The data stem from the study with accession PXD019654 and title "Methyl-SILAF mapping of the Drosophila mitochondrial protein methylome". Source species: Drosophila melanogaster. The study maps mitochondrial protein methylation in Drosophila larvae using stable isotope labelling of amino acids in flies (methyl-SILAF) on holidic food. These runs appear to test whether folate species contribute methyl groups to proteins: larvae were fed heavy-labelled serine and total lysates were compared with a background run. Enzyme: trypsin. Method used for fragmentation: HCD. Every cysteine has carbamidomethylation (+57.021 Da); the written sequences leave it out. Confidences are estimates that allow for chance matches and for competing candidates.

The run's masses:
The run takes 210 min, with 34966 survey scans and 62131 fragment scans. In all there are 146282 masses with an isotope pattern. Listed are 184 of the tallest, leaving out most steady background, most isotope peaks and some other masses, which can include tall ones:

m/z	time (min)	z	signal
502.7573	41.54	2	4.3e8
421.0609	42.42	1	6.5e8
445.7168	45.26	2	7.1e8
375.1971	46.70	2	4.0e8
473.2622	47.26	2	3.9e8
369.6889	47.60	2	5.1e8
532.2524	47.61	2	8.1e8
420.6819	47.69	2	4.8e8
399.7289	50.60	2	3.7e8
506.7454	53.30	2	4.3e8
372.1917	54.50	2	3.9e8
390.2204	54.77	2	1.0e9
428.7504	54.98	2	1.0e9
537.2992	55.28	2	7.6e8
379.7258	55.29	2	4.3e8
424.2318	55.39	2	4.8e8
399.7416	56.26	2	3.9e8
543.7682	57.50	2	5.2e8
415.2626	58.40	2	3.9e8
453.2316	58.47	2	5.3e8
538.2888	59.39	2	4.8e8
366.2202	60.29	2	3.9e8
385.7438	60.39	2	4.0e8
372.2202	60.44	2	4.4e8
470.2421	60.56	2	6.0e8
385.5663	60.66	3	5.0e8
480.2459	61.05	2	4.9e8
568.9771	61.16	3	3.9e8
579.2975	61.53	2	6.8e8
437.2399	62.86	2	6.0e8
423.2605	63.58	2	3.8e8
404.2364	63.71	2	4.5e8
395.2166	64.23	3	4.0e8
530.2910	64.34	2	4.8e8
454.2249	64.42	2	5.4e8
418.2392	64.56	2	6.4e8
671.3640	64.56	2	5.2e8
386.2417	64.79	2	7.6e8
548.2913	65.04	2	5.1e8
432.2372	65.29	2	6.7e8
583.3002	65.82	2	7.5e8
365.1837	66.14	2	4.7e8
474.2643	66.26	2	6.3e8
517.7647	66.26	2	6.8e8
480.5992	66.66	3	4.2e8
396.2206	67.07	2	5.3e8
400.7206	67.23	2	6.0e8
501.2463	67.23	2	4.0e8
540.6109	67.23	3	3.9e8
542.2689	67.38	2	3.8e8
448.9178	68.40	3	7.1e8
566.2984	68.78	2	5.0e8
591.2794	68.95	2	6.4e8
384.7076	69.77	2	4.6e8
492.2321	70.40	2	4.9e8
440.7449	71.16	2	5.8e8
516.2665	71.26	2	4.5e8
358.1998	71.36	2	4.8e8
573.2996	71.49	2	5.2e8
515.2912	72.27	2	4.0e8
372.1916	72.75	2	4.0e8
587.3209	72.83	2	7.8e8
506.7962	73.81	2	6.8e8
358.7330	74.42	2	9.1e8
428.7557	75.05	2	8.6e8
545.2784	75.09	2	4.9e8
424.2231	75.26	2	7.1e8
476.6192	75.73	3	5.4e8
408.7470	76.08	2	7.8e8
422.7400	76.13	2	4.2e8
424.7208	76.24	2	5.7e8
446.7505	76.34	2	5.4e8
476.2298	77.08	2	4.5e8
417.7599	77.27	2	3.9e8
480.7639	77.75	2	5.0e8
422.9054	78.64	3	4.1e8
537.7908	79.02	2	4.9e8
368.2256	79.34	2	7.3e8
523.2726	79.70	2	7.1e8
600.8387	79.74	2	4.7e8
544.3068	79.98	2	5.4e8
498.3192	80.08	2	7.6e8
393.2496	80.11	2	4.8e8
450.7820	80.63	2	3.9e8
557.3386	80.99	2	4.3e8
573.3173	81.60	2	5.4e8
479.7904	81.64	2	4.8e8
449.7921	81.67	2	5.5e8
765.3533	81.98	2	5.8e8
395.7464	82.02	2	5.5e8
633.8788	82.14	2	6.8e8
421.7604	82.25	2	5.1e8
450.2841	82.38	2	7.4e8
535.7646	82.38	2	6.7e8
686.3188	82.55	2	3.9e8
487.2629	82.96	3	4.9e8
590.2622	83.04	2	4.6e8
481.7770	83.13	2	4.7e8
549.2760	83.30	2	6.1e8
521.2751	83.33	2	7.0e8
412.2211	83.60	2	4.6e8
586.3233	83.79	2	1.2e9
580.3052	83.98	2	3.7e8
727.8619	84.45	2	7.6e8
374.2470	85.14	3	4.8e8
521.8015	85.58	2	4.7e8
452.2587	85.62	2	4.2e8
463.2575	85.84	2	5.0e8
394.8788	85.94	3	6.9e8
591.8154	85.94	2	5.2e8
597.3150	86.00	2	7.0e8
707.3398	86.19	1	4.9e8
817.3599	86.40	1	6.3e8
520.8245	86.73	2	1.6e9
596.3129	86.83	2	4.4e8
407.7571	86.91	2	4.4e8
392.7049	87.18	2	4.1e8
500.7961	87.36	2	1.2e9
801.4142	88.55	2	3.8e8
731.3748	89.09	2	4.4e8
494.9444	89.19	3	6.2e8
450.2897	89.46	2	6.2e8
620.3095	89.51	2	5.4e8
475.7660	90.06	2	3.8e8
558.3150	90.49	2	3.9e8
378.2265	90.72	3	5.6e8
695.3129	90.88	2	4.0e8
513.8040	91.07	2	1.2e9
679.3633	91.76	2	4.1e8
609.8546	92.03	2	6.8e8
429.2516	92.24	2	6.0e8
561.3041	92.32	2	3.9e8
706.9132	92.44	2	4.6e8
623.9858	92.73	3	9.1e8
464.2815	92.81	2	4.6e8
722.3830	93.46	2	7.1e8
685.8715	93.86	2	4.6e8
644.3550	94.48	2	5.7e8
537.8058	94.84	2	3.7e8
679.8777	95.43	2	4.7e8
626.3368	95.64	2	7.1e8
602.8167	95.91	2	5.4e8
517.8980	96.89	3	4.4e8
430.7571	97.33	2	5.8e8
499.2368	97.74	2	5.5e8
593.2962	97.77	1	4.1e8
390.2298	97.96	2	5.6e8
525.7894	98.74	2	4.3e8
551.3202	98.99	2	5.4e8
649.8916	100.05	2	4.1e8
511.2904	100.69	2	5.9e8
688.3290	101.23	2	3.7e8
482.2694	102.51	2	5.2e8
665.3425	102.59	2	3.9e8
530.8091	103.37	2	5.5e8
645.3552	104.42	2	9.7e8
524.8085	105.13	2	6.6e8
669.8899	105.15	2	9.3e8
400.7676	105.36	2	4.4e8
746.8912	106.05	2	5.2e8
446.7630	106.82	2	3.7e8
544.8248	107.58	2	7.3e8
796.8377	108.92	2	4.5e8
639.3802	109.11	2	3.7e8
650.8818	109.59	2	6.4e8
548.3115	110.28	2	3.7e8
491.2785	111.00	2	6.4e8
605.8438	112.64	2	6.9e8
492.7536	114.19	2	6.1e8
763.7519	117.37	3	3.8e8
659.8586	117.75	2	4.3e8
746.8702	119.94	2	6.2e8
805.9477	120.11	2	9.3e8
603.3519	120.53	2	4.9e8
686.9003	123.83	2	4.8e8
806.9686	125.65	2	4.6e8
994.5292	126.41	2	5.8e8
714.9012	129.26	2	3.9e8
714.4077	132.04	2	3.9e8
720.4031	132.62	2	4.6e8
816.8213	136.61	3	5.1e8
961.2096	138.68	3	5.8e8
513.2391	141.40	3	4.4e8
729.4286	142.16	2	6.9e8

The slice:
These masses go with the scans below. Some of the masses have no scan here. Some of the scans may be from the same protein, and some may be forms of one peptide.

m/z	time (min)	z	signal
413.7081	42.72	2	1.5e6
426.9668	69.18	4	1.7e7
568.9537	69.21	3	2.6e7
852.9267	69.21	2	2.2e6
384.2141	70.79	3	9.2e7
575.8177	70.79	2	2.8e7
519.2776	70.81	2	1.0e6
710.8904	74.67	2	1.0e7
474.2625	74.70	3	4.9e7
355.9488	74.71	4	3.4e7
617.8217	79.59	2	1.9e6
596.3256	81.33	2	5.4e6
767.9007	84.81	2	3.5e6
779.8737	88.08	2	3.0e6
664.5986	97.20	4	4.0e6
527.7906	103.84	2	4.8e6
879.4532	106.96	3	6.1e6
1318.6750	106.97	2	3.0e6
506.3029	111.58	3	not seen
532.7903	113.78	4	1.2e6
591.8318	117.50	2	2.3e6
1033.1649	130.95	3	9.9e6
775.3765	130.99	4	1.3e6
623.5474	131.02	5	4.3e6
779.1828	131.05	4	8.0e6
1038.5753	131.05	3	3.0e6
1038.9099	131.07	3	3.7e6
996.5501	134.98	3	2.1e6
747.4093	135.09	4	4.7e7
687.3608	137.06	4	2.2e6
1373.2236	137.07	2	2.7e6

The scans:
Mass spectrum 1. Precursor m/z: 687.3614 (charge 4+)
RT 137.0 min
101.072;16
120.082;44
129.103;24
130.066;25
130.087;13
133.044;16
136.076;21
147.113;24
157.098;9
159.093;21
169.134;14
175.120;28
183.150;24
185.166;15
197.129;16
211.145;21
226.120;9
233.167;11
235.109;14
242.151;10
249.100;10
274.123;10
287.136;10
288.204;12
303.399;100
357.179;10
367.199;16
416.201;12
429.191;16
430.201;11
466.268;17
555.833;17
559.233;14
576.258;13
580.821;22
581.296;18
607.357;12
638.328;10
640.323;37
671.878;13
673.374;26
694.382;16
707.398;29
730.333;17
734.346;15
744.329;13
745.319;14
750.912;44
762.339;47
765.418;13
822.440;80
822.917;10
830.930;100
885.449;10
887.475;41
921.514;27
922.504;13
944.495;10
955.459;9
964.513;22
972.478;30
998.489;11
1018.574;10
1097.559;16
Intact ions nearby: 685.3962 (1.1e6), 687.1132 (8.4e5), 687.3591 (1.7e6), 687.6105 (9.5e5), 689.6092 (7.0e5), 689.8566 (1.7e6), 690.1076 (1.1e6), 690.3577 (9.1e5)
Plausible peptides:
1. KPNWNPFNVLQTN(+0.98)AAQVGALDVGYK as its M+1 isotope (weak)
2. KPNWNPFNVLQTNAAQVGALDVGYK as its M+2 isotope (very weak)
3. KPNWNPFNVLQ(+0.98)TNAAQVGALDVGYK as its M+1 isotope (very weak)
4. KPNWNPFNVLQTNAAQ(+0.98)VGALDVGYK as its M+1 isotope (very weak)
Source protein: NADH-ubiquinone oxidoreductase 75 kDa subunit, mitochondrial (ND-75, Q94511)
Fragment matches, taking the likeliest candidate:
147.113 → y1
367.199 → y3
466.268 → y4
581.296 → y5
694.382 → y6
765.418 → y7
822.440 → y8
921.514 → y9
640.323 → b5
998.489 → b8
1097.559 → b9
129.103 → y1-H2O
130.087 → y1-NH3
242.151 → internal GAL
357.179 → internal GALD
101.072 → imm Q
120.082 → imm F
136.076 → imm Y
159.093 → imm W
Likely interfering peptide: QHYFWPLICSAESNQVLEIVRR/4 at m/z 687.10, with y1 175.120, b3 429.191, b4 576.258, b5 762.339, b7 972.478

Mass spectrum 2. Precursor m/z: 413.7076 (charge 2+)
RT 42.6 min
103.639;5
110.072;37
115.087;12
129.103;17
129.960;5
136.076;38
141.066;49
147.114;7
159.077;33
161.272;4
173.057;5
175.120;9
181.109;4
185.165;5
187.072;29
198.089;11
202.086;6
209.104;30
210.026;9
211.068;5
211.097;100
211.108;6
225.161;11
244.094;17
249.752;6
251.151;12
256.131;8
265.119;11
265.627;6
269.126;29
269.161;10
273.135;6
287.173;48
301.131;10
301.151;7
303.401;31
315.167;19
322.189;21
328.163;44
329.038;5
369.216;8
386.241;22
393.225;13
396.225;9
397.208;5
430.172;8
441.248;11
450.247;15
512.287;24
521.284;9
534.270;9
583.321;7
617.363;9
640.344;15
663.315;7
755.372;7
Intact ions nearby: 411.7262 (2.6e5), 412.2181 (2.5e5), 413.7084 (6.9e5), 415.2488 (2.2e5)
Plausible peptides:
1. ADGAAIHAT (very strong)
Source protein: NADH-ubiquinone oxidoreductase 75 kDa subunit, mitochondrial (ND-75, Q94511)
Fragment matches:
328.163 → y3
441.248 → y4
512.287 → y5
583.321 → y6
640.344 → y7
755.372 → y8
187.072 → b2
244.094 → b3
159.077 → a2
322.189 → internal AIH
393.225 → internal AAIH
110.072 → imm H

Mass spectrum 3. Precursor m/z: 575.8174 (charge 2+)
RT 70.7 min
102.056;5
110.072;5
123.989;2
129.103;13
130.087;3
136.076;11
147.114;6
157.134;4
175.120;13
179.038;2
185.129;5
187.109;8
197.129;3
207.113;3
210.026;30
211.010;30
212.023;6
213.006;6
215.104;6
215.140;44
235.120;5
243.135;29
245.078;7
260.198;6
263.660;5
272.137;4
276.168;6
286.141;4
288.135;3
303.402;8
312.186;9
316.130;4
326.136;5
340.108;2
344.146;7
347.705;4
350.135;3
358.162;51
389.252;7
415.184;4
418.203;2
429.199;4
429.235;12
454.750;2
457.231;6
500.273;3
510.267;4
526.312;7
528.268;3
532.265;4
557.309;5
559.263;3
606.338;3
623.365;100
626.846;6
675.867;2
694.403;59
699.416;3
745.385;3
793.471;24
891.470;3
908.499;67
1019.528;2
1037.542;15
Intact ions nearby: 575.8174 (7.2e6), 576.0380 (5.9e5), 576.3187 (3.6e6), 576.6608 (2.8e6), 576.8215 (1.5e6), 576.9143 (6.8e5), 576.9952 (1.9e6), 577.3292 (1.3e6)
Plausible peptides:
1. LEDVAPHLTR (very strong)
Source protein: NADH-ubiquinone oxidoreductase 75 kDa subunit, mitochondrial (ND-75, Q94511)
Fragment matches:
175.120 → y1
276.168 → y2
389.252 → y3
526.312 → y4
623.365 → y5
312.186 → y5²⁺
694.403 → y6
347.705 → y6²⁺
793.471 → y7
908.499 → y8
454.750 → y8²⁺
1037.542 → y9
243.135 → b2
358.162 → b3
457.231 → b4
528.268 → b5
606.338 → y5-NH3
891.470 → y8-NH3
1019.528 → y9-H2O
510.267 → y9-H2O²⁺
429.235 → b8-H2O²⁺
215.140 → a2
500.273 → a5
187.109 → internal DV-CO
215.104 → internal DV
235.120 → internal PH
245.078 → internal ED
286.141 → internal DVA
326.136 → internal EDV-H2O
344.146 → internal EDV
415.184 → internal EDVA
102.056 → imm E
110.072 → imm H

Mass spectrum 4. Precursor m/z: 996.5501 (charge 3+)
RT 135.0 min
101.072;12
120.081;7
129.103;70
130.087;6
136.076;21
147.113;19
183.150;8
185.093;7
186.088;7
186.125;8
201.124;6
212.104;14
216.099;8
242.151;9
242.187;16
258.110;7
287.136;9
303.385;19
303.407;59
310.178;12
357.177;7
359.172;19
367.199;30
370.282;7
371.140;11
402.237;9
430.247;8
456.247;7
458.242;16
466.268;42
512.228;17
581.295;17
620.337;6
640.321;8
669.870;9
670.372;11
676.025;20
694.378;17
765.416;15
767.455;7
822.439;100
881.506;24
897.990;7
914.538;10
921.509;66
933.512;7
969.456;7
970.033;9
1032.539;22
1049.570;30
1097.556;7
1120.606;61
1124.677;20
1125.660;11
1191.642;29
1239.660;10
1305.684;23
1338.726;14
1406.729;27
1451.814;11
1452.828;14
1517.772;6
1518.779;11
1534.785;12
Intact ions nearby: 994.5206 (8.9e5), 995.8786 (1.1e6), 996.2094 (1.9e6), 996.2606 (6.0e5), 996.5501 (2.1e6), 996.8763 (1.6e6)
Plausible peptides:
1. LKKPNWNPFNVLQTNAAQVGALDVGYK as its M+2 isotope (strong)
Source protein: NADH-ubiquinone oxidoreductase 75 kDa subunit, mitochondrial (ND-75, Q94511)
Fragment matches:
147.113 → y1
310.178 → y2
367.199 → y3
466.268 → y4
581.295 → y5
694.378 → y6
765.416 → y7
822.439 → y8
921.509 → y9
1049.570 → y10
1120.606 → y11
1191.642 → y12
1305.684 → y13
1406.729 → y14
1534.785 → y15
242.187 → b2
370.282 → b3
767.455 → b6
881.506 → b7
1239.660 → b10
620.337 → b10²⁺
1338.726 → b11
669.870 → b11²⁺
1451.814 → b12
897.990 → b15²⁺
933.512 → b16²⁺
129.103 → y1-H2O
130.087 → y1-NH3
1032.539 → y10-NH3
1517.772 → y15-NH3
186.088 → internal NA
212.104 → internal PN
216.099 → internal TN
242.151 → internal LQ
287.136 → internal TNA
357.177 → internal GALD
359.172 → internal NPF
458.242 → internal PFNV
512.228 → internal PNWN
101.072 → imm Q
120.081 → imm F
136.076 → imm Y
670.372 → b11²⁺ 13C
1452.828 → b12 13C
1518.779 → y15-NH3 13C

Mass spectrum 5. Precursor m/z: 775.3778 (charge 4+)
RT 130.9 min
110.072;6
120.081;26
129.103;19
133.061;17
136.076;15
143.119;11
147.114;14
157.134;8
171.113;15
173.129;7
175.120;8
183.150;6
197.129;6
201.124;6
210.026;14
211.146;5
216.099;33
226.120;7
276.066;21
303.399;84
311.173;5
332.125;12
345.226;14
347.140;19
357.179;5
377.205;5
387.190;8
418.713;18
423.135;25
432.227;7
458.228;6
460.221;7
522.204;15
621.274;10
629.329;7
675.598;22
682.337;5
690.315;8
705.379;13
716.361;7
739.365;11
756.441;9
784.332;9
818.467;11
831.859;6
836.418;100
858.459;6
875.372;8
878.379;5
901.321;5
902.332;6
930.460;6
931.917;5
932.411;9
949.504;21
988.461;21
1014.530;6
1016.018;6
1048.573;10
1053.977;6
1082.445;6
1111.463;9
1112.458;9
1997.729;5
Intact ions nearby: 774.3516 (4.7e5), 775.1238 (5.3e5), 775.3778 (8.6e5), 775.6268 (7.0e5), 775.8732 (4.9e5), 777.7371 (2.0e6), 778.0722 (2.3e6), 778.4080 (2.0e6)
Plausible peptides:
1. DCFVVYIGSHGDNGASIADAVLPGAAYTEK as its M+1 isotope (moderate)
2. DCFVVYIGSHGDN(+0.98)GASIADAVLPGAAYTEK (very weak)
Source protein: NADH-ubiquinone oxidoreductase 75 kDa subunit, mitochondrial (ND-75, Q94511)
Fragment matches, taking the likeliest candidate:
147.114 → y1
377.205 → y3
682.337 → y6
739.365 → y7
836.418 → y8
418.713 → y8²⁺
949.504 → y9
1048.573 → y10
276.066 → b2
423.135 → b3
522.204 → b4
621.274 → b5
784.332 → b6
129.103 → y1-H2O
216.099 → internal GAS
226.120 → internal PGA
357.179 → internal ADAV
387.190 → internal SIAD
460.221 → internal PGAAY
110.072 → imm H
120.081 → imm F
136.076 → imm Y

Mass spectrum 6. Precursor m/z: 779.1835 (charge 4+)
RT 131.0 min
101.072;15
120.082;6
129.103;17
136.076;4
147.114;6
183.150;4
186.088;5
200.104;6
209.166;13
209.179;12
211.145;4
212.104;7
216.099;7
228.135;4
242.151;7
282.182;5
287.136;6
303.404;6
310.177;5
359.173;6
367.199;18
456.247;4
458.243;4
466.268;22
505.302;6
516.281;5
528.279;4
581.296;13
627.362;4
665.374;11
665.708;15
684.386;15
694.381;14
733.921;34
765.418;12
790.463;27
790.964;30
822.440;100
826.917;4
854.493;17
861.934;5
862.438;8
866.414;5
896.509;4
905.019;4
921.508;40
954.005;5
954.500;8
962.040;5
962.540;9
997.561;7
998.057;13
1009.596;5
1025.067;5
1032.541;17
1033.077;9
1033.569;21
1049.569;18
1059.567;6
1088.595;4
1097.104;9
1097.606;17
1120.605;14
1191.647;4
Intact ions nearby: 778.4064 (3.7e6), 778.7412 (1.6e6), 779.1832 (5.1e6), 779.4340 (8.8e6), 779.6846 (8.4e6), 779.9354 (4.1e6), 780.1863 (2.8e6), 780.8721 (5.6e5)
Plausible peptides:
1. KLKKPNWNPFNVLQTNAAQVGALDVGYK (very strong)
Source protein: NADH-ubiquinone oxidoreductase 75 kDa subunit, mitochondrial (ND-75, Q94511)
Fragment matches:
147.114 → y1
310.177 → y2
367.199 → y3
466.268 → y4
581.296 → y5
694.381 → y6
765.418 → y7
822.440 → y8
921.508 → y9
1049.569 → y10
1120.605 → y11
1191.647 → y12
1009.596 → b8
505.302 → b8²⁺
627.362 → b10²⁺
684.386 → b11²⁺
733.921 → b12²⁺
790.463 → b13²⁺
854.493 → b14²⁺
905.019 → b15²⁺
962.040 → b16²⁺
997.561 → b17²⁺
665.374 → b17³⁺
1033.077 → b18²⁺
1097.104 → b19²⁺
129.103 → y1-H2O
1032.541 → y10-NH3
516.281 → y10-H2O²⁺
896.509 → b15-NH3²⁺
1088.595 → b19-NH3²⁺
186.088 → internal NA
200.104 → internal AQ
212.104 → internal PN
216.099 → internal TN
228.135 → internal QV
242.151 → internal LQ
287.136 → internal TNA
359.173 → internal NPF
458.243 → internal PFNV
101.072 → imm Q
120.082 → imm F
136.076 → imm Y
665.708 → b17³⁺ 13C
790.964 → b13²⁺ 13C
962.540 → b16²⁺ 13C
998.057 → b17²⁺ 13C
1097.606 → b19²⁺ 13C

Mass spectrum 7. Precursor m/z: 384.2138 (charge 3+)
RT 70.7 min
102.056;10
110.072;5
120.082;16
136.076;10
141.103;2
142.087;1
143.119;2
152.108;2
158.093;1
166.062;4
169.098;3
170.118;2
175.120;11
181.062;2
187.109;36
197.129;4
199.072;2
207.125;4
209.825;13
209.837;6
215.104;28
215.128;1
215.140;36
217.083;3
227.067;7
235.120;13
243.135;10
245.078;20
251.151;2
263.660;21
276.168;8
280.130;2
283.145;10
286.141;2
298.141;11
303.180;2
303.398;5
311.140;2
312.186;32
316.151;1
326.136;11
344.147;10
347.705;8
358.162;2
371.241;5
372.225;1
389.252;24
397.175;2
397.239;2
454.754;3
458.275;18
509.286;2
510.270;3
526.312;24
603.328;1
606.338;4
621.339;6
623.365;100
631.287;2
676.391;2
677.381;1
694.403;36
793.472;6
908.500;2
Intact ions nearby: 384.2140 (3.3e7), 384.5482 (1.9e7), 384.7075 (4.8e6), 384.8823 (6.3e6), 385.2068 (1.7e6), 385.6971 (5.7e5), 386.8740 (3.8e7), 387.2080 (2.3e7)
The same neutral mass as scan 3, in a different charge state and at about the same time. Shared peaks include scan 3's y4, y5, y5²⁺, y6, y6²⁺, y7, y8 and y8²⁺.
Plausible peptides:
1. LEDVAPHLTR (very strong)
Source protein: NADH-ubiquinone oxidoreductase 75 kDa subunit, mitochondrial (ND-75, Q94511)
Fragment matches:
175.120 → y1
276.168 → y2
389.252 → y3
526.312 → y4
263.660 → y4²⁺
623.365 → y5
312.186 → y5²⁺
694.403 → y6
347.705 → y6²⁺
793.472 → y7
397.239 → y7²⁺
908.500 → y8
454.754 → y8²⁺
243.135 → b2
358.162 → b3
158.093 → y1-NH3
371.241 → y3-H2O
372.225 → y3-NH3
509.286 → y4-NH3
606.338 → y5-NH3
303.180 → y5-H2O²⁺
676.391 → y6-H2O
677.381 → y6-NH3
510.270 → y9-H2O²⁺
215.140 → a2
141.103 → internal AP-CO
169.098 → internal AP
187.109 → internal DV-CO
207.125 → internal PH-CO
215.104 → internal DV
217.083 → internal ED-CO
227.067 → internal ED-H2O
235.120 → internal PH
245.078 → internal ED
251.151 → internal HL
286.141 → internal DVA
326.136 → internal EDV-H2O
344.147 → internal EDV
102.056 → imm E
110.072 → imm H

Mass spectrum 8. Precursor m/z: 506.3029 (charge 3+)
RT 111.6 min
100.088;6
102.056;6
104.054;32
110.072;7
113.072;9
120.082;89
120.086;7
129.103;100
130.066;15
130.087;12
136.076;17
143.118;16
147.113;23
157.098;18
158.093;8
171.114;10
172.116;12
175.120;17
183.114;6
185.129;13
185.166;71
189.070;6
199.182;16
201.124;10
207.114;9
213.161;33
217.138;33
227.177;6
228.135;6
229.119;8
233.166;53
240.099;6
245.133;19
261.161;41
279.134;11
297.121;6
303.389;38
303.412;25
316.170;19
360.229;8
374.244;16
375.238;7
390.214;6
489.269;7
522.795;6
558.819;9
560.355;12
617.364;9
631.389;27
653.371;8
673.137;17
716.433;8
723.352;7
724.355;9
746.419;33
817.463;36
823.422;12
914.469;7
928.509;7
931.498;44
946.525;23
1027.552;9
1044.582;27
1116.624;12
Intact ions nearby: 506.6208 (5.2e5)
Plausible peptides:
1. VLFLLNADAGKVTR (very strong)
Source protein: NADH-ubiquinone oxidoreductase 75 kDa subunit, mitochondrial (ND-75, Q94511)
Fragment matches:
175.120 → y1
375.238 → y3
560.355 → y5
631.389 → y6
746.419 → y7
817.463 → y8
931.498 → y9
1044.582 → y10
522.795 → y10²⁺
213.161 → b2
360.229 → b3
158.093 → y1-NH3
914.469 → y9-NH3
1027.552 → y10-NH3
185.166 → a2
120.082 → imm F
Likely interfering peptide: GVMLAVETVKDNLK/3 at m/z 506.29, with y1 147.113, b2 157.098, y3 374.244, y4 489.269, y5 617.364, y6 716.433, y8 946.525, y10 1116.624

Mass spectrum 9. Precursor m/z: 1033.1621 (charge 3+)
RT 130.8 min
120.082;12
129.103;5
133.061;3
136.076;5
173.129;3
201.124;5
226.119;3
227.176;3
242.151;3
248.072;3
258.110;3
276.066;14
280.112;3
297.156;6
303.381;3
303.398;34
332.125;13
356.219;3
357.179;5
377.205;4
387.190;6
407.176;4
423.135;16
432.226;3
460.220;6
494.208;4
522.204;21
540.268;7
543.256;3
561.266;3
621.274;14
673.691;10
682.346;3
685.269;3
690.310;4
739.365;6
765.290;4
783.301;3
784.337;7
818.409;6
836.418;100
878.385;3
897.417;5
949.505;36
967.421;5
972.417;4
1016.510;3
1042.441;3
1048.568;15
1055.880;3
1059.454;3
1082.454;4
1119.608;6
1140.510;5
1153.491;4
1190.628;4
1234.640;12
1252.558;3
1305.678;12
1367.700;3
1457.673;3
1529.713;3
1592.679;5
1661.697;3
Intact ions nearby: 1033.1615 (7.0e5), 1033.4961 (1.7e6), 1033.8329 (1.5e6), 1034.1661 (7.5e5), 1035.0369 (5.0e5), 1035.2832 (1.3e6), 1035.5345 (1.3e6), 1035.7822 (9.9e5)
Plausible peptides:
1. DCFVVYIGSHGDNGASIADAVLPGAAYTEK (very strong)
Source protein: NADH-ubiquinone oxidoreductase 75 kDa subunit, mitochondrial (ND-75, Q94511)
Fragment matches:
377.205 → y3
540.268 → y4
682.346 → y6
739.365 → y7
836.418 → y8
949.505 → y9
1048.568 → y10
1119.608 → y11
1234.640 → y12
1305.678 → y13
276.066 → b2
423.135 → b3
522.204 → b4
621.274 → b5
784.337 → b6
897.417 → b7
1592.679 → b15
129.103 → y1-H2O
818.409 → y8-H2O
1661.697 → b16-H2O
248.072 → a2
494.208 → a4
173.129 → internal SI-CO
201.124 → internal SI
226.119 → internal PGA
258.110 → internal ADA
297.156 → internal PGAA
357.179 → internal ADAV
387.190 → internal SIAD
407.176 → internal CFV
460.220 → internal PGAAY
561.266 → internal PGAAYT
120.082 → imm F
136.076 → imm Y

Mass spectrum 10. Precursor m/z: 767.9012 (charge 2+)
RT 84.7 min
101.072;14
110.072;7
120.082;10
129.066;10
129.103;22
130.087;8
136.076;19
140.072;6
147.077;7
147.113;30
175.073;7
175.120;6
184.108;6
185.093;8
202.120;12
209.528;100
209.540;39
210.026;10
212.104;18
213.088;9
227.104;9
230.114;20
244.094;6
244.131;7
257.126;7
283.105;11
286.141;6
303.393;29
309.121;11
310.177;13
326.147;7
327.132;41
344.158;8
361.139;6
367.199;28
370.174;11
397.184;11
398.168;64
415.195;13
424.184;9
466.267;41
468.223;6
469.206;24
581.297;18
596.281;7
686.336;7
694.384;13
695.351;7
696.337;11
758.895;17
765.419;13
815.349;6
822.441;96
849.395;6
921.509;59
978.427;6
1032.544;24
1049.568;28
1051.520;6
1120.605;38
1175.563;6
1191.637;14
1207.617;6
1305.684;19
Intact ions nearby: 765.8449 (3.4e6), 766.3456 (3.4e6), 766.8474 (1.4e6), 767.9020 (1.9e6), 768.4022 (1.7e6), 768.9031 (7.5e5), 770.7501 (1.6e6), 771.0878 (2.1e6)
Compared with scan 6, the neutral mass is about 1578.92 Da lighter. The peaks in common include that scan's y5, y6, y7, y8, y9, y10, y11 and y12.
Plausible peptides:
1. QTNAAQVGALDVGYK (very strong)
Source protein: NADH-ubiquinone oxidoreductase 75 kDa subunit, mitochondrial (ND-75, Q94511)
Fragment matches:
147.113 → y1
310.177 → y2
367.199 → y3
466.267 → y4
581.297 → y5
694.384 → y6
765.419 → y7
822.441 → y8
921.509 → y9
1049.568 → y10
1120.605 → y11
1191.637 → y12
1305.684 → y13
230.114 → b2
344.158 → b3
415.195 → b4
129.103 → y1-H2O
130.087 → y1-NH3
1032.544 → y10-NH3
212.104 → b2-H2O
213.088 → b2-NH3
326.147 → b3-H2O
327.132 → b3-NH3
397.184 → b4-H2O
398.168 → b4-NH3
468.223 → b5-H2O
469.206 → b5-NH3
596.281 → b6-H2O
695.351 → b7-H2O
696.337 → b7-NH3
1051.520 → b11-H2O
1207.617 → b13-H2O
101.072 → a1
202.120 → a2
758.895 → parent-H2O²⁺
129.066 → internal GA
257.126 → internal NAA
136.076 → imm Y

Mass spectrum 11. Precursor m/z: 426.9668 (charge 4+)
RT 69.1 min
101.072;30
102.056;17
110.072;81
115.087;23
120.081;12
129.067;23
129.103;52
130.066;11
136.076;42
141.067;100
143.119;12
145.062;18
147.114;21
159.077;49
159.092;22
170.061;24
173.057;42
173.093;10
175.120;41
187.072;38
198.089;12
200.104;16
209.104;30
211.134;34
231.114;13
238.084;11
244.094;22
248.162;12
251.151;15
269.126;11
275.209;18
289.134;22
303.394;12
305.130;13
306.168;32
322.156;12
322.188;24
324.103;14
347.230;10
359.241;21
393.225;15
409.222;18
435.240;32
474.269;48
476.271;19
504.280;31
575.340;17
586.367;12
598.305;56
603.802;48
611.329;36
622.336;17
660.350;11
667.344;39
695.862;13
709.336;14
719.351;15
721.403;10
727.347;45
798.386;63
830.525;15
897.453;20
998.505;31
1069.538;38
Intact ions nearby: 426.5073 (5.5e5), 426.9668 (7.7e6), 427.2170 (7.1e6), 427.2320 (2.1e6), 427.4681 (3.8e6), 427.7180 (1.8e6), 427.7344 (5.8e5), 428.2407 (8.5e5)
Plausible peptides:
1. ADGAAIHATVAEYCKK (very strong)
Source protein: NADH-ubiquinone oxidoreductase 75 kDa subunit, mitochondrial (ND-75, Q94511)
Fragment matches:
147.114 → y1
275.209 → y2
435.240 → y3
598.305 → y4
200.104 → y4³⁺
727.347 → y5
798.386 → y6
897.453 → y7
998.505 → y8
1069.538 → y9
603.802 → y10²⁺
660.350 → y11²⁺
695.862 → y12²⁺
187.072 → b2
244.094 → b3
129.103 → y1-H2O
709.336 → y5-H2O
159.077 → a2
322.188 → internal AIH
393.225 → internal AAIH
409.222 → internal HATV
102.056 → imm E
110.072 → imm H
136.076 → imm Y

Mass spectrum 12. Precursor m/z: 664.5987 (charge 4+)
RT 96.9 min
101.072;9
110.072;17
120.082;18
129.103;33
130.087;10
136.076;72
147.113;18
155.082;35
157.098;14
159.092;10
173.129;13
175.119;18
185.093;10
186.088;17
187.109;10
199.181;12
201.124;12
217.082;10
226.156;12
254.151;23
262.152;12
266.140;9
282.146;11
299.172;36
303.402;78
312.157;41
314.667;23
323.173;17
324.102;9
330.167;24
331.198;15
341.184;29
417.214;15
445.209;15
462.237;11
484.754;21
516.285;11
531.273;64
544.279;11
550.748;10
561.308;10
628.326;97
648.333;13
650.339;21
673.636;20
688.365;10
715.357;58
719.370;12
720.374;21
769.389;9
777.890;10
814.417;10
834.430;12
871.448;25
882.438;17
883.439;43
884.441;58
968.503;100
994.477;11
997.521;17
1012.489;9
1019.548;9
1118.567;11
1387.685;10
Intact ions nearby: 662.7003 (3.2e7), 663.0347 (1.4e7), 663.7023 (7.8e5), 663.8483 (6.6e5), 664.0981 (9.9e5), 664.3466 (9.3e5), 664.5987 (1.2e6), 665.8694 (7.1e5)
Plausible peptides:
1. QGIYVNTEGRPQQTLPGVSPPGMAR as its M+2 isotope (very strong)
Source protein: NADH-ubiquinone oxidoreductase 75 kDa subunit, mitochondrial (ND-75, Q94511)
Fragment matches:
175.119 → y1
531.273 → y5
266.140 → y5²⁺
628.326 → y6
314.667 → y6²⁺
715.357 → y7
871.448 → y9
968.503 → y10
484.754 → y10²⁺
186.088 → b2
299.172 → b3
462.237 → b4
561.308 → b5
1118.567 → b10
282.146 → b3-NH3
445.209 → b4-NH3
544.279 → b5-NH3
777.890 → b14-H2O²⁺
834.430 → b15-H2O²⁺
101.072 → a1
129.103 → internal GV-CO
155.082 → internal PG
157.098 → internal GV
185.093 → internal SP
187.109 → internal VS
254.151 → internal PGV
341.184 → internal PGVS
136.076 → imm Y

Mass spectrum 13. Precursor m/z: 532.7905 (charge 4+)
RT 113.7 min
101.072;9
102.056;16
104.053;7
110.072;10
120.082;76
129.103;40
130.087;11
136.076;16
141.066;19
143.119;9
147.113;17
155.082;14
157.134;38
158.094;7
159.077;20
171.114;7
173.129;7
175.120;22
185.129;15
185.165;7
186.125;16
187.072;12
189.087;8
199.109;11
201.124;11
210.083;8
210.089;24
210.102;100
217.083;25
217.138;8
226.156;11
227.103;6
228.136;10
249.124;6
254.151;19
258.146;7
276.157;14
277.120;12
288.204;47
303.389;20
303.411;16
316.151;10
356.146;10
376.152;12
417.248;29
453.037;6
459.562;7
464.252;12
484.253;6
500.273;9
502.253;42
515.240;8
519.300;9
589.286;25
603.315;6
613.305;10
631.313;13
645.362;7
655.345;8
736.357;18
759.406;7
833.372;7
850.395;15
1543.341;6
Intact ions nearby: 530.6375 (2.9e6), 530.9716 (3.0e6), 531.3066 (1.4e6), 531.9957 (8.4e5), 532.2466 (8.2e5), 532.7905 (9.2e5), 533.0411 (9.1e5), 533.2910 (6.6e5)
Plausible peptides:
1. ALSEVVGKPLPYDNLDELR (strong)
Source protein: NADH-ubiquinone oxidoreductase 75 kDa subunit, mitochondrial (ND-75, Q94511)
Fragment matches:
175.120 → y1
288.204 → y2
417.248 → y3
645.362 → y5
759.406 → y6
185.129 → b2
500.273 → b5
158.094 → y1-NH3
254.151 → b3-H2O
157.134 → a2
316.151 → internal SEV
376.152 → internal PYD
102.056 → imm E
136.076 → imm Y

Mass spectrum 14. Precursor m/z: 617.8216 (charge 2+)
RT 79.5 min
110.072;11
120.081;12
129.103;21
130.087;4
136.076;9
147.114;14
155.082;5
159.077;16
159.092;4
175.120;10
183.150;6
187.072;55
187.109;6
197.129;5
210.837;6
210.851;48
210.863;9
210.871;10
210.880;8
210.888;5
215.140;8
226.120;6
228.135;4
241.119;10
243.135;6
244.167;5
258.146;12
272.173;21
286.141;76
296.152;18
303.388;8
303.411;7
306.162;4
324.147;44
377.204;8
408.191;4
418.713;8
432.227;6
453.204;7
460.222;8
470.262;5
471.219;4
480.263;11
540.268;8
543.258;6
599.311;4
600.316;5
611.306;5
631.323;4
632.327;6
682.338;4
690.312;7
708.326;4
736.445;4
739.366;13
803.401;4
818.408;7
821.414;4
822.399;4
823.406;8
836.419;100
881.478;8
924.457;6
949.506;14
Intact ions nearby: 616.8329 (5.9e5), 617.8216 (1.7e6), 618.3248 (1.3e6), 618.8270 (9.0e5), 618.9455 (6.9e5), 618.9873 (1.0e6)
Compared with scan 9, the neutral mass is about 1862.84 Da lighter. Shared peaks include that scan's y3, y4, y6, y7, y8 and y9.
Plausible peptides:
1. DAVLPGAAYTEK (very strong)
Source protein: NADH-ubiquinone oxidoreductase 75 kDa subunit, mitochondrial (ND-75, Q94511)
Fragment matches:
147.114 → y1
377.204 → y3
540.268 → y4
611.306 → y5
682.338 → y6
739.366 → y7
836.419 → y8
418.713 → y8²⁺
949.506 → y9
187.072 → b2
286.141 → b3
129.103 → y1-H2O
130.087 → y1-NH3
818.408 → y8-H2O
159.077 → a2
258.146 → a3
155.082 → internal PG
226.120 → internal PGA
460.222 → internal PGAAY
136.076 → imm Y

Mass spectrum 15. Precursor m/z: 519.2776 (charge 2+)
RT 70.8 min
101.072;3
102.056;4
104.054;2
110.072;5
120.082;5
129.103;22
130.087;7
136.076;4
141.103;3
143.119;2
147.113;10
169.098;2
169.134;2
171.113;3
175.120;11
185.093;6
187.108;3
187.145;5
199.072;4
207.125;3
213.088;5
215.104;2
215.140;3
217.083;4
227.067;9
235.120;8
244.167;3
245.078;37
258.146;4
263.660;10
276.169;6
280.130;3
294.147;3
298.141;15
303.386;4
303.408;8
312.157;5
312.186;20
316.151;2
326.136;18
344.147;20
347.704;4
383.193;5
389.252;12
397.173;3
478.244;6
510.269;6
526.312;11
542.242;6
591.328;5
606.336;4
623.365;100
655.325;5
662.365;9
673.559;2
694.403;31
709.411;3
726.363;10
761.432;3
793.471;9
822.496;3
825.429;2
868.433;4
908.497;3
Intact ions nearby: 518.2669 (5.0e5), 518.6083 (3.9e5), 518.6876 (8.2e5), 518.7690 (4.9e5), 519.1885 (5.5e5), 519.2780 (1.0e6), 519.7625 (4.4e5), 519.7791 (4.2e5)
Against scan 7, this peptide measures about 113.08 Da lighter. Recurring here: that scan's y4, y4²⁺, y5, y5²⁺, y6, y6²⁺, y7 and y8. Shifted by that mass: that scan's b3 to 245.078 (b2 here).
Plausible peptides:
1. EDVAPHLTR (very strong)
Source protein: NADH-ubiquinone oxidoreductase 75 kDa subunit, mitochondrial (ND-75, Q94511)
Fragment matches:
175.120 → y1
276.169 → y2
389.252 → y3
526.312 → y4
263.660 → y4²⁺
623.365 → y5
312.186 → y5²⁺
694.403 → y6
347.704 → y6²⁺
793.471 → y7
908.497 → y8
245.078 → b2
344.147 → b3
606.336 → y5-NH3
227.067 → b2-H2O
326.136 → b3-H2O
397.173 → b4-H2O
102.056 → a1
217.083 → a2
316.151 → a3
510.269 → parent-H2O²⁺
141.103 → internal AP-CO
143.119 → internal VA-CO
169.098 → internal AP
171.113 → internal VA
187.108 → internal DV-CO
187.145 → internal LT-CO
207.125 → internal PH-CO
215.104 → internal DV
215.140 → internal LT
235.120 → internal PH
383.193 → internal DVAP
110.072 → imm H

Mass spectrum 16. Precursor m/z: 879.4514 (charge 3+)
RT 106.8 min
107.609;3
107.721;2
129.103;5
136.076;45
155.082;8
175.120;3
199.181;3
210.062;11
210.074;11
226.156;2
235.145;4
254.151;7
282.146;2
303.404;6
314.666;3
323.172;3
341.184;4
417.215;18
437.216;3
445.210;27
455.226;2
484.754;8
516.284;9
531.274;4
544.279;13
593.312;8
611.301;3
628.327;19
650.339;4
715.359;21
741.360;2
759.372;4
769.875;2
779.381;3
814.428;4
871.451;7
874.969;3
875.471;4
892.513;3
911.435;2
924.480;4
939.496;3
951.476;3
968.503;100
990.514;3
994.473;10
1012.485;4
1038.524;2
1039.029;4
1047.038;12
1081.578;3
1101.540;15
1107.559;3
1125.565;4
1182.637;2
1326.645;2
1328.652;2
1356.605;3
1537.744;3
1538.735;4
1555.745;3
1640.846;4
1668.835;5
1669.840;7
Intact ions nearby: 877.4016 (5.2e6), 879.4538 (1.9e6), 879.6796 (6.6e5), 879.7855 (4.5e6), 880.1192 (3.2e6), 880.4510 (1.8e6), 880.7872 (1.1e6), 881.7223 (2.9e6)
Plausible peptides:
1. (-17.03)-QGIYVNTEGRPQQTLPGVSPPGMAR (very strong)
Source protein: NADH-ubiquinone oxidoreductase 75 kDa subunit, mitochondrial (ND-75, Q94511)
Fragment matches:
175.120 → y1
531.274 → y5
628.327 → y6
314.666 → y6²⁺
715.359 → y7
814.428 → y8
871.451 → y9
968.503 → y10
484.754 → y10²⁺
1081.578 → y11
1182.637 → y12
874.969 → y17²⁺
939.496 → y18²⁺
1047.038 → y20²⁺
282.146 → b3
445.210 → b4
544.279 → b5
759.372 → b7
1101.540 → b10
1326.645 → b12
1555.745 → b14
1668.835 → b15
611.301 → y6-NH3
951.476 → y10-NH3
1038.524 → y20-NH3²⁺
741.360 → b7-H2O
1537.744 → b14-H2O
1538.735 → b14-NH3
769.875 → b14-NH3²⁺
254.151 → a3
417.215 → a4
516.284 → a5
1640.846 → a15
155.082 → internal PG
341.184 → internal PGVS
455.226 → internal PQQT
136.076 → imm Y
875.471 → y17²⁺ 13C
1039.029 → y20-NH3²⁺ 13C
1669.840 → b15 13C

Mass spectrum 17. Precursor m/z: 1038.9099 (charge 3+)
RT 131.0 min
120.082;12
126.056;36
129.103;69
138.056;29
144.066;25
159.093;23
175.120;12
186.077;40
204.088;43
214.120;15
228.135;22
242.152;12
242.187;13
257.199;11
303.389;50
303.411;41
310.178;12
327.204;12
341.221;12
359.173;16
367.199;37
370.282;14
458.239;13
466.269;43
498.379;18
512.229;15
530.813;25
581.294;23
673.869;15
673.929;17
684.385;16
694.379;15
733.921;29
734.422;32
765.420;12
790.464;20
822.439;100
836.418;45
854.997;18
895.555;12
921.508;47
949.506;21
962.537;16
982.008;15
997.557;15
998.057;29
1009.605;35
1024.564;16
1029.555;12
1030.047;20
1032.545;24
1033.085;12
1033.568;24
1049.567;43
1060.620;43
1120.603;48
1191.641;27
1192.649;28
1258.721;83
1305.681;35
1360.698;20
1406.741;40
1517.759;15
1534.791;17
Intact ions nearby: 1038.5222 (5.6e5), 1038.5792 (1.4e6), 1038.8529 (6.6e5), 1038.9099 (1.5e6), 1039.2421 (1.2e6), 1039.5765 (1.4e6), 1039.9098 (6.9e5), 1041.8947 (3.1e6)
Plausible peptides:
1. KLKKPNWNPFNVLQTNAAQVGALDVGYK as its M+1 isotope (very strong)
Source protein: NADH-ubiquinone oxidoreductase 75 kDa subunit, mitochondrial (ND-75, Q94511)
Fragment matches:
310.178 → y2
367.199 → y3
466.269 → y4
581.294 → y5
694.379 → y6
765.420 → y7
822.439 → y8
921.508 → y9
1049.567 → y10
1120.603 → y11
1191.641 → y12
1305.681 → y13
1406.741 → y14
1534.791 → y15
242.187 → b2
370.282 → b3
498.379 → b4
895.555 → b7
1009.605 → b8
684.385 → b11²⁺
733.921 → b12²⁺
790.464 → b13²⁺
997.557 → b17²⁺
1033.085 → b18²⁺
129.103 → y1-H2O
1517.759 → y15-NH3
1024.564 → b18-NH3²⁺
214.120 → internal NV
228.135 → internal QV
242.152 → internal LQ
257.199 → internal KK
327.204 → internal NVL
341.221 → internal VLQ
359.173 → internal NPF
458.239 → internal PFNV
512.229 → internal PNWN
120.082 → imm F
159.093 → imm W
734.422 → b12²⁺ 13C
998.057 → b17²⁺ 13C
1192.649 → y12 13C

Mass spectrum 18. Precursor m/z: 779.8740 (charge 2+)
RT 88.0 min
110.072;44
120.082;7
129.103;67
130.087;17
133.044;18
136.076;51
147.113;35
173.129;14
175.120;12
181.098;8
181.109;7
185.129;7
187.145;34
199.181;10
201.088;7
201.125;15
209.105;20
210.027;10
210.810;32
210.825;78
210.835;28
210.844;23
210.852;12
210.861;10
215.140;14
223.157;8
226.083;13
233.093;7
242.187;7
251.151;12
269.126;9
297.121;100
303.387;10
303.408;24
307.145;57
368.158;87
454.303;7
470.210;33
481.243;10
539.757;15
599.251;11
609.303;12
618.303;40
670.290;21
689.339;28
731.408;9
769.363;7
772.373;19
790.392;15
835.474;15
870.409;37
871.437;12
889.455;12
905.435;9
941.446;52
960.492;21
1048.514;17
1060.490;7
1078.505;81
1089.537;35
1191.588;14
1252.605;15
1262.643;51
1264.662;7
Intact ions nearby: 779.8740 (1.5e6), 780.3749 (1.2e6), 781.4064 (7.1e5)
Plausible peptides:
1. AD(-18.01)GAAIHATVAEYCK (strong)
Source protein: NADH-ubiquinone oxidoreductase 75 kDa subunit, mitochondrial (ND-75, Q94511)
Fragment matches:
147.113 → y1
307.145 → y2
470.210 → y3
599.251 → y4
670.290 → y5
769.363 → y6
870.409 → y7
941.446 → y8
1078.505 → y9
539.757 → y9²⁺
1191.588 → y10
226.083 → b3
297.121 → b4
368.158 → b5
481.243 → b6
618.303 → b7
689.339 → b8
790.392 → b9
889.455 → b10
960.492 → b11
1089.537 → b12
1252.605 → b13
129.103 → y1-H2O
130.087 → y1-NH3
1060.490 → y9-H2O
772.373 → b9-H2O
269.126 → a4
173.129 → internal TV-CO
181.109 → internal HA-CO
185.129 → internal AI
201.088 → internal AE
201.125 → internal TV
209.105 → internal HA
223.157 → internal IH-CO
251.151 → internal IH
110.072 → imm H
133.044 → imm C(cam)
136.076 → imm Y

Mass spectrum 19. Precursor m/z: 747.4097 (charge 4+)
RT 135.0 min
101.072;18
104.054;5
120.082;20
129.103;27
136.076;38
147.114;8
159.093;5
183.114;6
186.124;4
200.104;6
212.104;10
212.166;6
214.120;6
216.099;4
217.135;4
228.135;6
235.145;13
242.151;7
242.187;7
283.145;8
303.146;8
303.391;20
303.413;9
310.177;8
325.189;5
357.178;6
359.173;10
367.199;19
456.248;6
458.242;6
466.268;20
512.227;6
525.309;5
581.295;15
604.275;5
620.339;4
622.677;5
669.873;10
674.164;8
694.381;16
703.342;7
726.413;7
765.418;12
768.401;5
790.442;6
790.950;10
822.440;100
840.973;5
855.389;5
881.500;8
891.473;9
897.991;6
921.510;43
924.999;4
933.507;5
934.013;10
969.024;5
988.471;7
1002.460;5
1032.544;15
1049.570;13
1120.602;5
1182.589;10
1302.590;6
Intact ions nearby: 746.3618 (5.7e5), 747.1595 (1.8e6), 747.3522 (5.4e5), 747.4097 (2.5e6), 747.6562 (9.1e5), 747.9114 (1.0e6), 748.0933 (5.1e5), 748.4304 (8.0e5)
Plausible peptides:
1. LKKPNWNPFNVLQTNAAQVGALDVGYK as its M+1 isotope (very strong)
Source protein: NADH-ubiquinone oxidoreductase 75 kDa subunit, mitochondrial (ND-75, Q94511)
Fragment matches:
147.114 → y1
310.177 → y2
367.199 → y3
466.268 → y4
581.295 → y5
694.381 → y6
765.418 → y7
822.440 → y8
921.510 → y9
1049.570 → y10
1120.602 → y11
242.187 → b2
881.500 → b7
620.339 → b10²⁺
669.873 → b11²⁺
726.413 → b12²⁺
790.442 → b13²⁺
840.973 → b14²⁺
897.991 → b15²⁺
933.507 → b16²⁺
622.677 → b16³⁺
969.024 → b17²⁺
129.103 → y1-H2O
1032.544 → y10-NH3
924.999 → b16-NH3²⁺
186.124 → internal NV-CO
200.104 → internal AQ
212.104 → internal PN
214.120 → internal NV
216.099 → internal TN
228.135 → internal QV
242.151 → internal LQ
357.178 → internal GALD
359.173 → internal NPF
458.242 → internal PFNV
512.227 → internal PNWN
101.072 → imm Q
120.082 → imm F
136.076 → imm Y
159.093 → imm W
790.950 → b13²⁺ 13C
934.013 → b16²⁺ 13C

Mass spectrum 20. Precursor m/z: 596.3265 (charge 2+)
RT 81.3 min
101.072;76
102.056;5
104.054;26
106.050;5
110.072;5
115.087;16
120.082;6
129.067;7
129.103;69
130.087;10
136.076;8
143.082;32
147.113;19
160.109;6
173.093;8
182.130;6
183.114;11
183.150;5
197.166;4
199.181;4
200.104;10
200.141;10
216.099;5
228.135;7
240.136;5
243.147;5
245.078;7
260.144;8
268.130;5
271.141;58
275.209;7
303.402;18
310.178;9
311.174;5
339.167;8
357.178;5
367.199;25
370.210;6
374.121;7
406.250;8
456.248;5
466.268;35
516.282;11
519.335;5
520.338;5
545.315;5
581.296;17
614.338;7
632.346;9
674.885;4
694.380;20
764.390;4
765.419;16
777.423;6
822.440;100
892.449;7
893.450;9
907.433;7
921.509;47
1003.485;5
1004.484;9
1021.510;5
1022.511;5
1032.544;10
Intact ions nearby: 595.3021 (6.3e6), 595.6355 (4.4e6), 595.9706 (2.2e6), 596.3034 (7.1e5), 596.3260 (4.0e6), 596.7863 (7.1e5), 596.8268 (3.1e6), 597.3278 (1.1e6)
Relative to scan 10, the neutral mass is about 343.15 Da lighter. Shared peaks include scan 10's y2, y3, y4, y5, y6, y7, y8 and y9.
Plausible peptides:
1. AAQVGALDVGYK (very strong)
Source protein: NADH-ubiquinone oxidoreductase 75 kDa subunit, mitochondrial (ND-75, Q94511)
Fragment matches:
147.113 → y1
310.178 → y2
367.199 → y3
466.268 → y4
581.296 → y5
694.380 → y6
765.419 → y7
822.440 → y8
921.509 → y9
143.082 → b2
271.141 → b3
370.210 → b4
129.103 → y1-H2O
130.087 → y1-NH3
1032.544 → y10-NH3
516.282 → y10-H2O²⁺
115.087 → a2
243.147 → a3
129.067 → internal GA
200.104 → internal AQ
200.141 → internal QV-CO
228.135 → internal QV
357.178 → internal GALD
101.072 → imm Q
136.076 → imm Y

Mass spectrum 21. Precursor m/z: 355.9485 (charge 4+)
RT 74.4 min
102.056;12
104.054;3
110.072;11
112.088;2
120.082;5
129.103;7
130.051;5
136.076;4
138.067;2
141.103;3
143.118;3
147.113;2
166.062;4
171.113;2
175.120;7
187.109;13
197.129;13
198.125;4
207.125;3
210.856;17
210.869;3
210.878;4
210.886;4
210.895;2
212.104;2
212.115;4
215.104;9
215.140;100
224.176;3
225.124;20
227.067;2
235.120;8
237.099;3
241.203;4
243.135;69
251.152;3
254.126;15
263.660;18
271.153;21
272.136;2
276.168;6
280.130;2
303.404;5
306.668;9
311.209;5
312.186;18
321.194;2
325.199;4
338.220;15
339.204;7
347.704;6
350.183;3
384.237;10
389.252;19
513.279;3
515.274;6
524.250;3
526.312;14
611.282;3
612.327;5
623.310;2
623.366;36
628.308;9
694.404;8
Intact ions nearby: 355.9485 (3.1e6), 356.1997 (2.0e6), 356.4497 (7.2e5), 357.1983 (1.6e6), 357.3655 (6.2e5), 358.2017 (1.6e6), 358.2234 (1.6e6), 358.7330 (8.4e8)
Relative to scan 3, the neutral mass is about 270.14 Da heavier. Shared peaks include that scan's y1, y2, y3, y4, y5, y5²⁺, y6 and y6²⁺. Moved by the same mass: that scan's b2 to 513.279 (b4 here), b3 to 628.308 (b5 here).
Plausible peptides:
1. NRLEDVAPHLTR (very strong)
Source protein: NADH-ubiquinone oxidoreductase 75 kDa subunit, mitochondrial (ND-75, Q94511)
Fragment matches:
175.120 → y1
276.168 → y2
389.252 → y3
526.312 → y4
263.660 → y4²⁺
623.366 → y5
312.186 → y5²⁺
694.404 → y6
347.704 → y6²⁺
271.153 → b2
384.237 → b3
513.279 → b4
628.308 → b5
254.126 → b2-NH3
611.282 → b5-NH3
102.056 → imm E
110.072 → imm H
112.088 → imm R-NH3

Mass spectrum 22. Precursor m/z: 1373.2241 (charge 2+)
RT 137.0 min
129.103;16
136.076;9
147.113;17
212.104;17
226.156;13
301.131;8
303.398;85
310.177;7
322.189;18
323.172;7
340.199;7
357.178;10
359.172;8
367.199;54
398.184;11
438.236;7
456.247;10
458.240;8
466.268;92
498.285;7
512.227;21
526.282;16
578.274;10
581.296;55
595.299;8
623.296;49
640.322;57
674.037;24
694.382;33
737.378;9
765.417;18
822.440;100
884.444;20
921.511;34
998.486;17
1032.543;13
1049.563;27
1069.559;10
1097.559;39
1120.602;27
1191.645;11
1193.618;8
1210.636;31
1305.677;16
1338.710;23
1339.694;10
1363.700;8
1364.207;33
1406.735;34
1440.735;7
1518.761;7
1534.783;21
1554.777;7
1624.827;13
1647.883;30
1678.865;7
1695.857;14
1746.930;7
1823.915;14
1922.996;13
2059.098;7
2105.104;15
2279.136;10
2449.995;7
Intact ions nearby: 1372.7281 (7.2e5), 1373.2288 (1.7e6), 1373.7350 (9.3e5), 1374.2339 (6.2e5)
Plausible peptides:
1. KPNWNPFNVLQTNAAQVGALDVGYK as its M+1 isotope (very strong)
Source protein: NADH-ubiquinone oxidoreductase 75 kDa subunit, mitochondrial (ND-75, Q94511)
Fragment matches:
147.113 → y1
310.177 → y2
367.199 → y3
466.268 → y4
581.296 → y5
694.382 → y6
765.417 → y7
822.440 → y8
921.511 → y9
1049.563 → y10
1120.602 → y11
1191.645 → y12
1305.677 → y13
1406.735 → y14
1534.783 → y15
1647.883 → y16
1746.930 → y17
2105.104 → y20
226.156 → b2
340.199 → b3
526.282 → b4
640.322 → b5
737.378 → b6
884.444 → b7
998.486 → b8
1097.559 → b9
1210.636 → b10
1338.710 → b11
1624.827 → b14
1695.857 → b15
1823.915 → b16
1922.996 → b17
129.103 → y1-H2O
1032.543 → y10-NH3
322.189 → b3-H2O
323.172 → b3-NH3
623.296 → b5-NH3
1193.618 → b10-NH3
498.285 → a4
1069.559 → a9
1363.700 → parent-H2O²⁺
1364.207 → parent-NH3²⁺
212.104 → internal PN
301.131 → internal NW
357.178 → internal GALD
359.172 → internal NPF
398.184 → internal PNW
458.240 → internal PFNV
512.227 → internal PNWN
136.076 → imm Y

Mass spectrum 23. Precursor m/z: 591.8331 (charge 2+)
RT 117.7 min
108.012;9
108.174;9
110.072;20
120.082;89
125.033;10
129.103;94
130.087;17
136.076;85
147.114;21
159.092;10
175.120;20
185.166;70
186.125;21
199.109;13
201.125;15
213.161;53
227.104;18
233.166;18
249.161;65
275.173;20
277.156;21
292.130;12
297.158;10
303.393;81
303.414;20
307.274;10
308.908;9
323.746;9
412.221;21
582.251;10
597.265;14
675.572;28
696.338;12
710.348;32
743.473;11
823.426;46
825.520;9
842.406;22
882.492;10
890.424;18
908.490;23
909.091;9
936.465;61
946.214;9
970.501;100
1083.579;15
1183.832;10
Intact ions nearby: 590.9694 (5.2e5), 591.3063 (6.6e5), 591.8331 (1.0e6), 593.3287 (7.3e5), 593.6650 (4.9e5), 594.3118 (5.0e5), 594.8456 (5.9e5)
Compared with scan 8, the neutral mass is about 334.24 Da lighter. The peaks in common include that scan's b2. Moved by the same mass: that scan's y9 to 597.265 (y6 here), y10 to 710.348 (y7 here).
Plausible peptides:
1. VLFLLNADAGK, carrying a sodium ion in place of a proton (+21.982 Da) at an undetermined site (strong)
Source protein: NADH-ubiquinone oxidoreductase 75 kDa subunit, mitochondrial (ND-75, Q94511)
Fragment matches:
147.114 → y1
275.173 → y3
597.265 → y6
710.348 → y7
823.426 → y8
412.221 → y8²⁺
970.501 → y9
1083.579 → y10
213.161 → b2
908.490 → b8
129.103 → y1-H2O
130.087 → y1-NH3
186.125 → y2-H2O
185.166 → a2
120.082 → imm F

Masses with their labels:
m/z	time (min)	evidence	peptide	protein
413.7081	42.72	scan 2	ADGAAIHAT	ND-75
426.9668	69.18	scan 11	ADGAAIHATVAEYCKK	ND-75
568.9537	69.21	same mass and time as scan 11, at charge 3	ADGAAIHATVAEYCKK	ND-75
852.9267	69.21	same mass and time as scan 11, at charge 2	ADGAAIHATVAEYCKK	ND-75
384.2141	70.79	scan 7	LEDVAPHLTR	ND-75
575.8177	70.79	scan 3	LEDVAPHLTR	ND-75
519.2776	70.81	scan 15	EDVAPHLTR	ND-75
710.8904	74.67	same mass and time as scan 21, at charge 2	NRLEDVAPHLTR	ND-75
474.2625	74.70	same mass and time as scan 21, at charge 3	NRLEDVAPHLTR	ND-75
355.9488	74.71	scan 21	NRLEDVAPHLTR	ND-75
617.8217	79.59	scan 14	DAVLPGAAYTEK	ND-75
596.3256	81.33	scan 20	AAQVGALDVGYK	ND-75
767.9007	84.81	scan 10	QTNAAQVGALDVGYK	ND-75
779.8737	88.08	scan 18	AD(-18.01)GAAIHATVAEYCK	ND-75
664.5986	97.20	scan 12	QGIYVNTEGRPQQTLPGVSPPGMAR as its M+2 isotope	ND-75
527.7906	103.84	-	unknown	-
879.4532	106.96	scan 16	(-17.03)-QGIYVNTEGRPQQTLPGVSPPGMAR	ND-75
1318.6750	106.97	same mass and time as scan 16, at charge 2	(-17.03)-QGIYVNTEGRPQQTLPGVSPPGMAR	ND-75
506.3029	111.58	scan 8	VLFLLNADAGKVTR	ND-75
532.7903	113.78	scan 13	ALSEVVGKPLPYDNLDELR	ND-75
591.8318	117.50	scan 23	VLFLLNADAGK with a sodium ion in place of a proton (+21.982 Da) (unlocalised)	ND-75
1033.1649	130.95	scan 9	DCFVVYIGSHGDNGASIADAVLPGAAYTEK	ND-75
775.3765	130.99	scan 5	DCFVVYIGSHGDNGASIADAVLPGAAYTEK as its M+1 isotope (uncertain)	ND-75
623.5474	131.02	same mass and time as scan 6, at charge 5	KLKKPNWNPFNVLQTNAAQVGALDVGYK	ND-75
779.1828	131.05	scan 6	KLKKPNWNPFNVLQTNAAQVGALDVGYK	ND-75
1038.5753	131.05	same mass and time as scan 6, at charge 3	KLKKPNWNPFNVLQTNAAQVGALDVGYK	ND-75
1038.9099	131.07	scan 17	KLKKPNWNPFNVLQTNAAQVGALDVGYK as its M+1 isotope	ND-75
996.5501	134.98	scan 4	LKKPNWNPFNVLQTNAAQVGALDVGYK as its M+2 isotope	ND-75
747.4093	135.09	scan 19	LKKPNWNPFNVLQTNAAQVGALDVGYK as its M+1 isotope	ND-75
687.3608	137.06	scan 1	KPNWNPFNVLQTN(+0.98)AAQVGALDVGYK as its M+1 isotope (uncertain)	ND-75
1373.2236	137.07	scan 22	KPNWNPFNVLQTNAAQVGALDVGYK as its M+1 isotope	ND-75

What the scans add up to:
- Scans 1, 2, 3, 4, 5, 6, 7, 8, 9, 10, 11, 12, 13, 14, 15, 16, 17, 18, 19, 20, 21, 22 and 23: 17 peptides of NADH-ubiquinone oxidoreductase 75 kDa subunit, mitochondrial (ND-75, Q94511). These scans cover residues 495-537, 550-563, 569-623 and 631-661 of its 731 residues.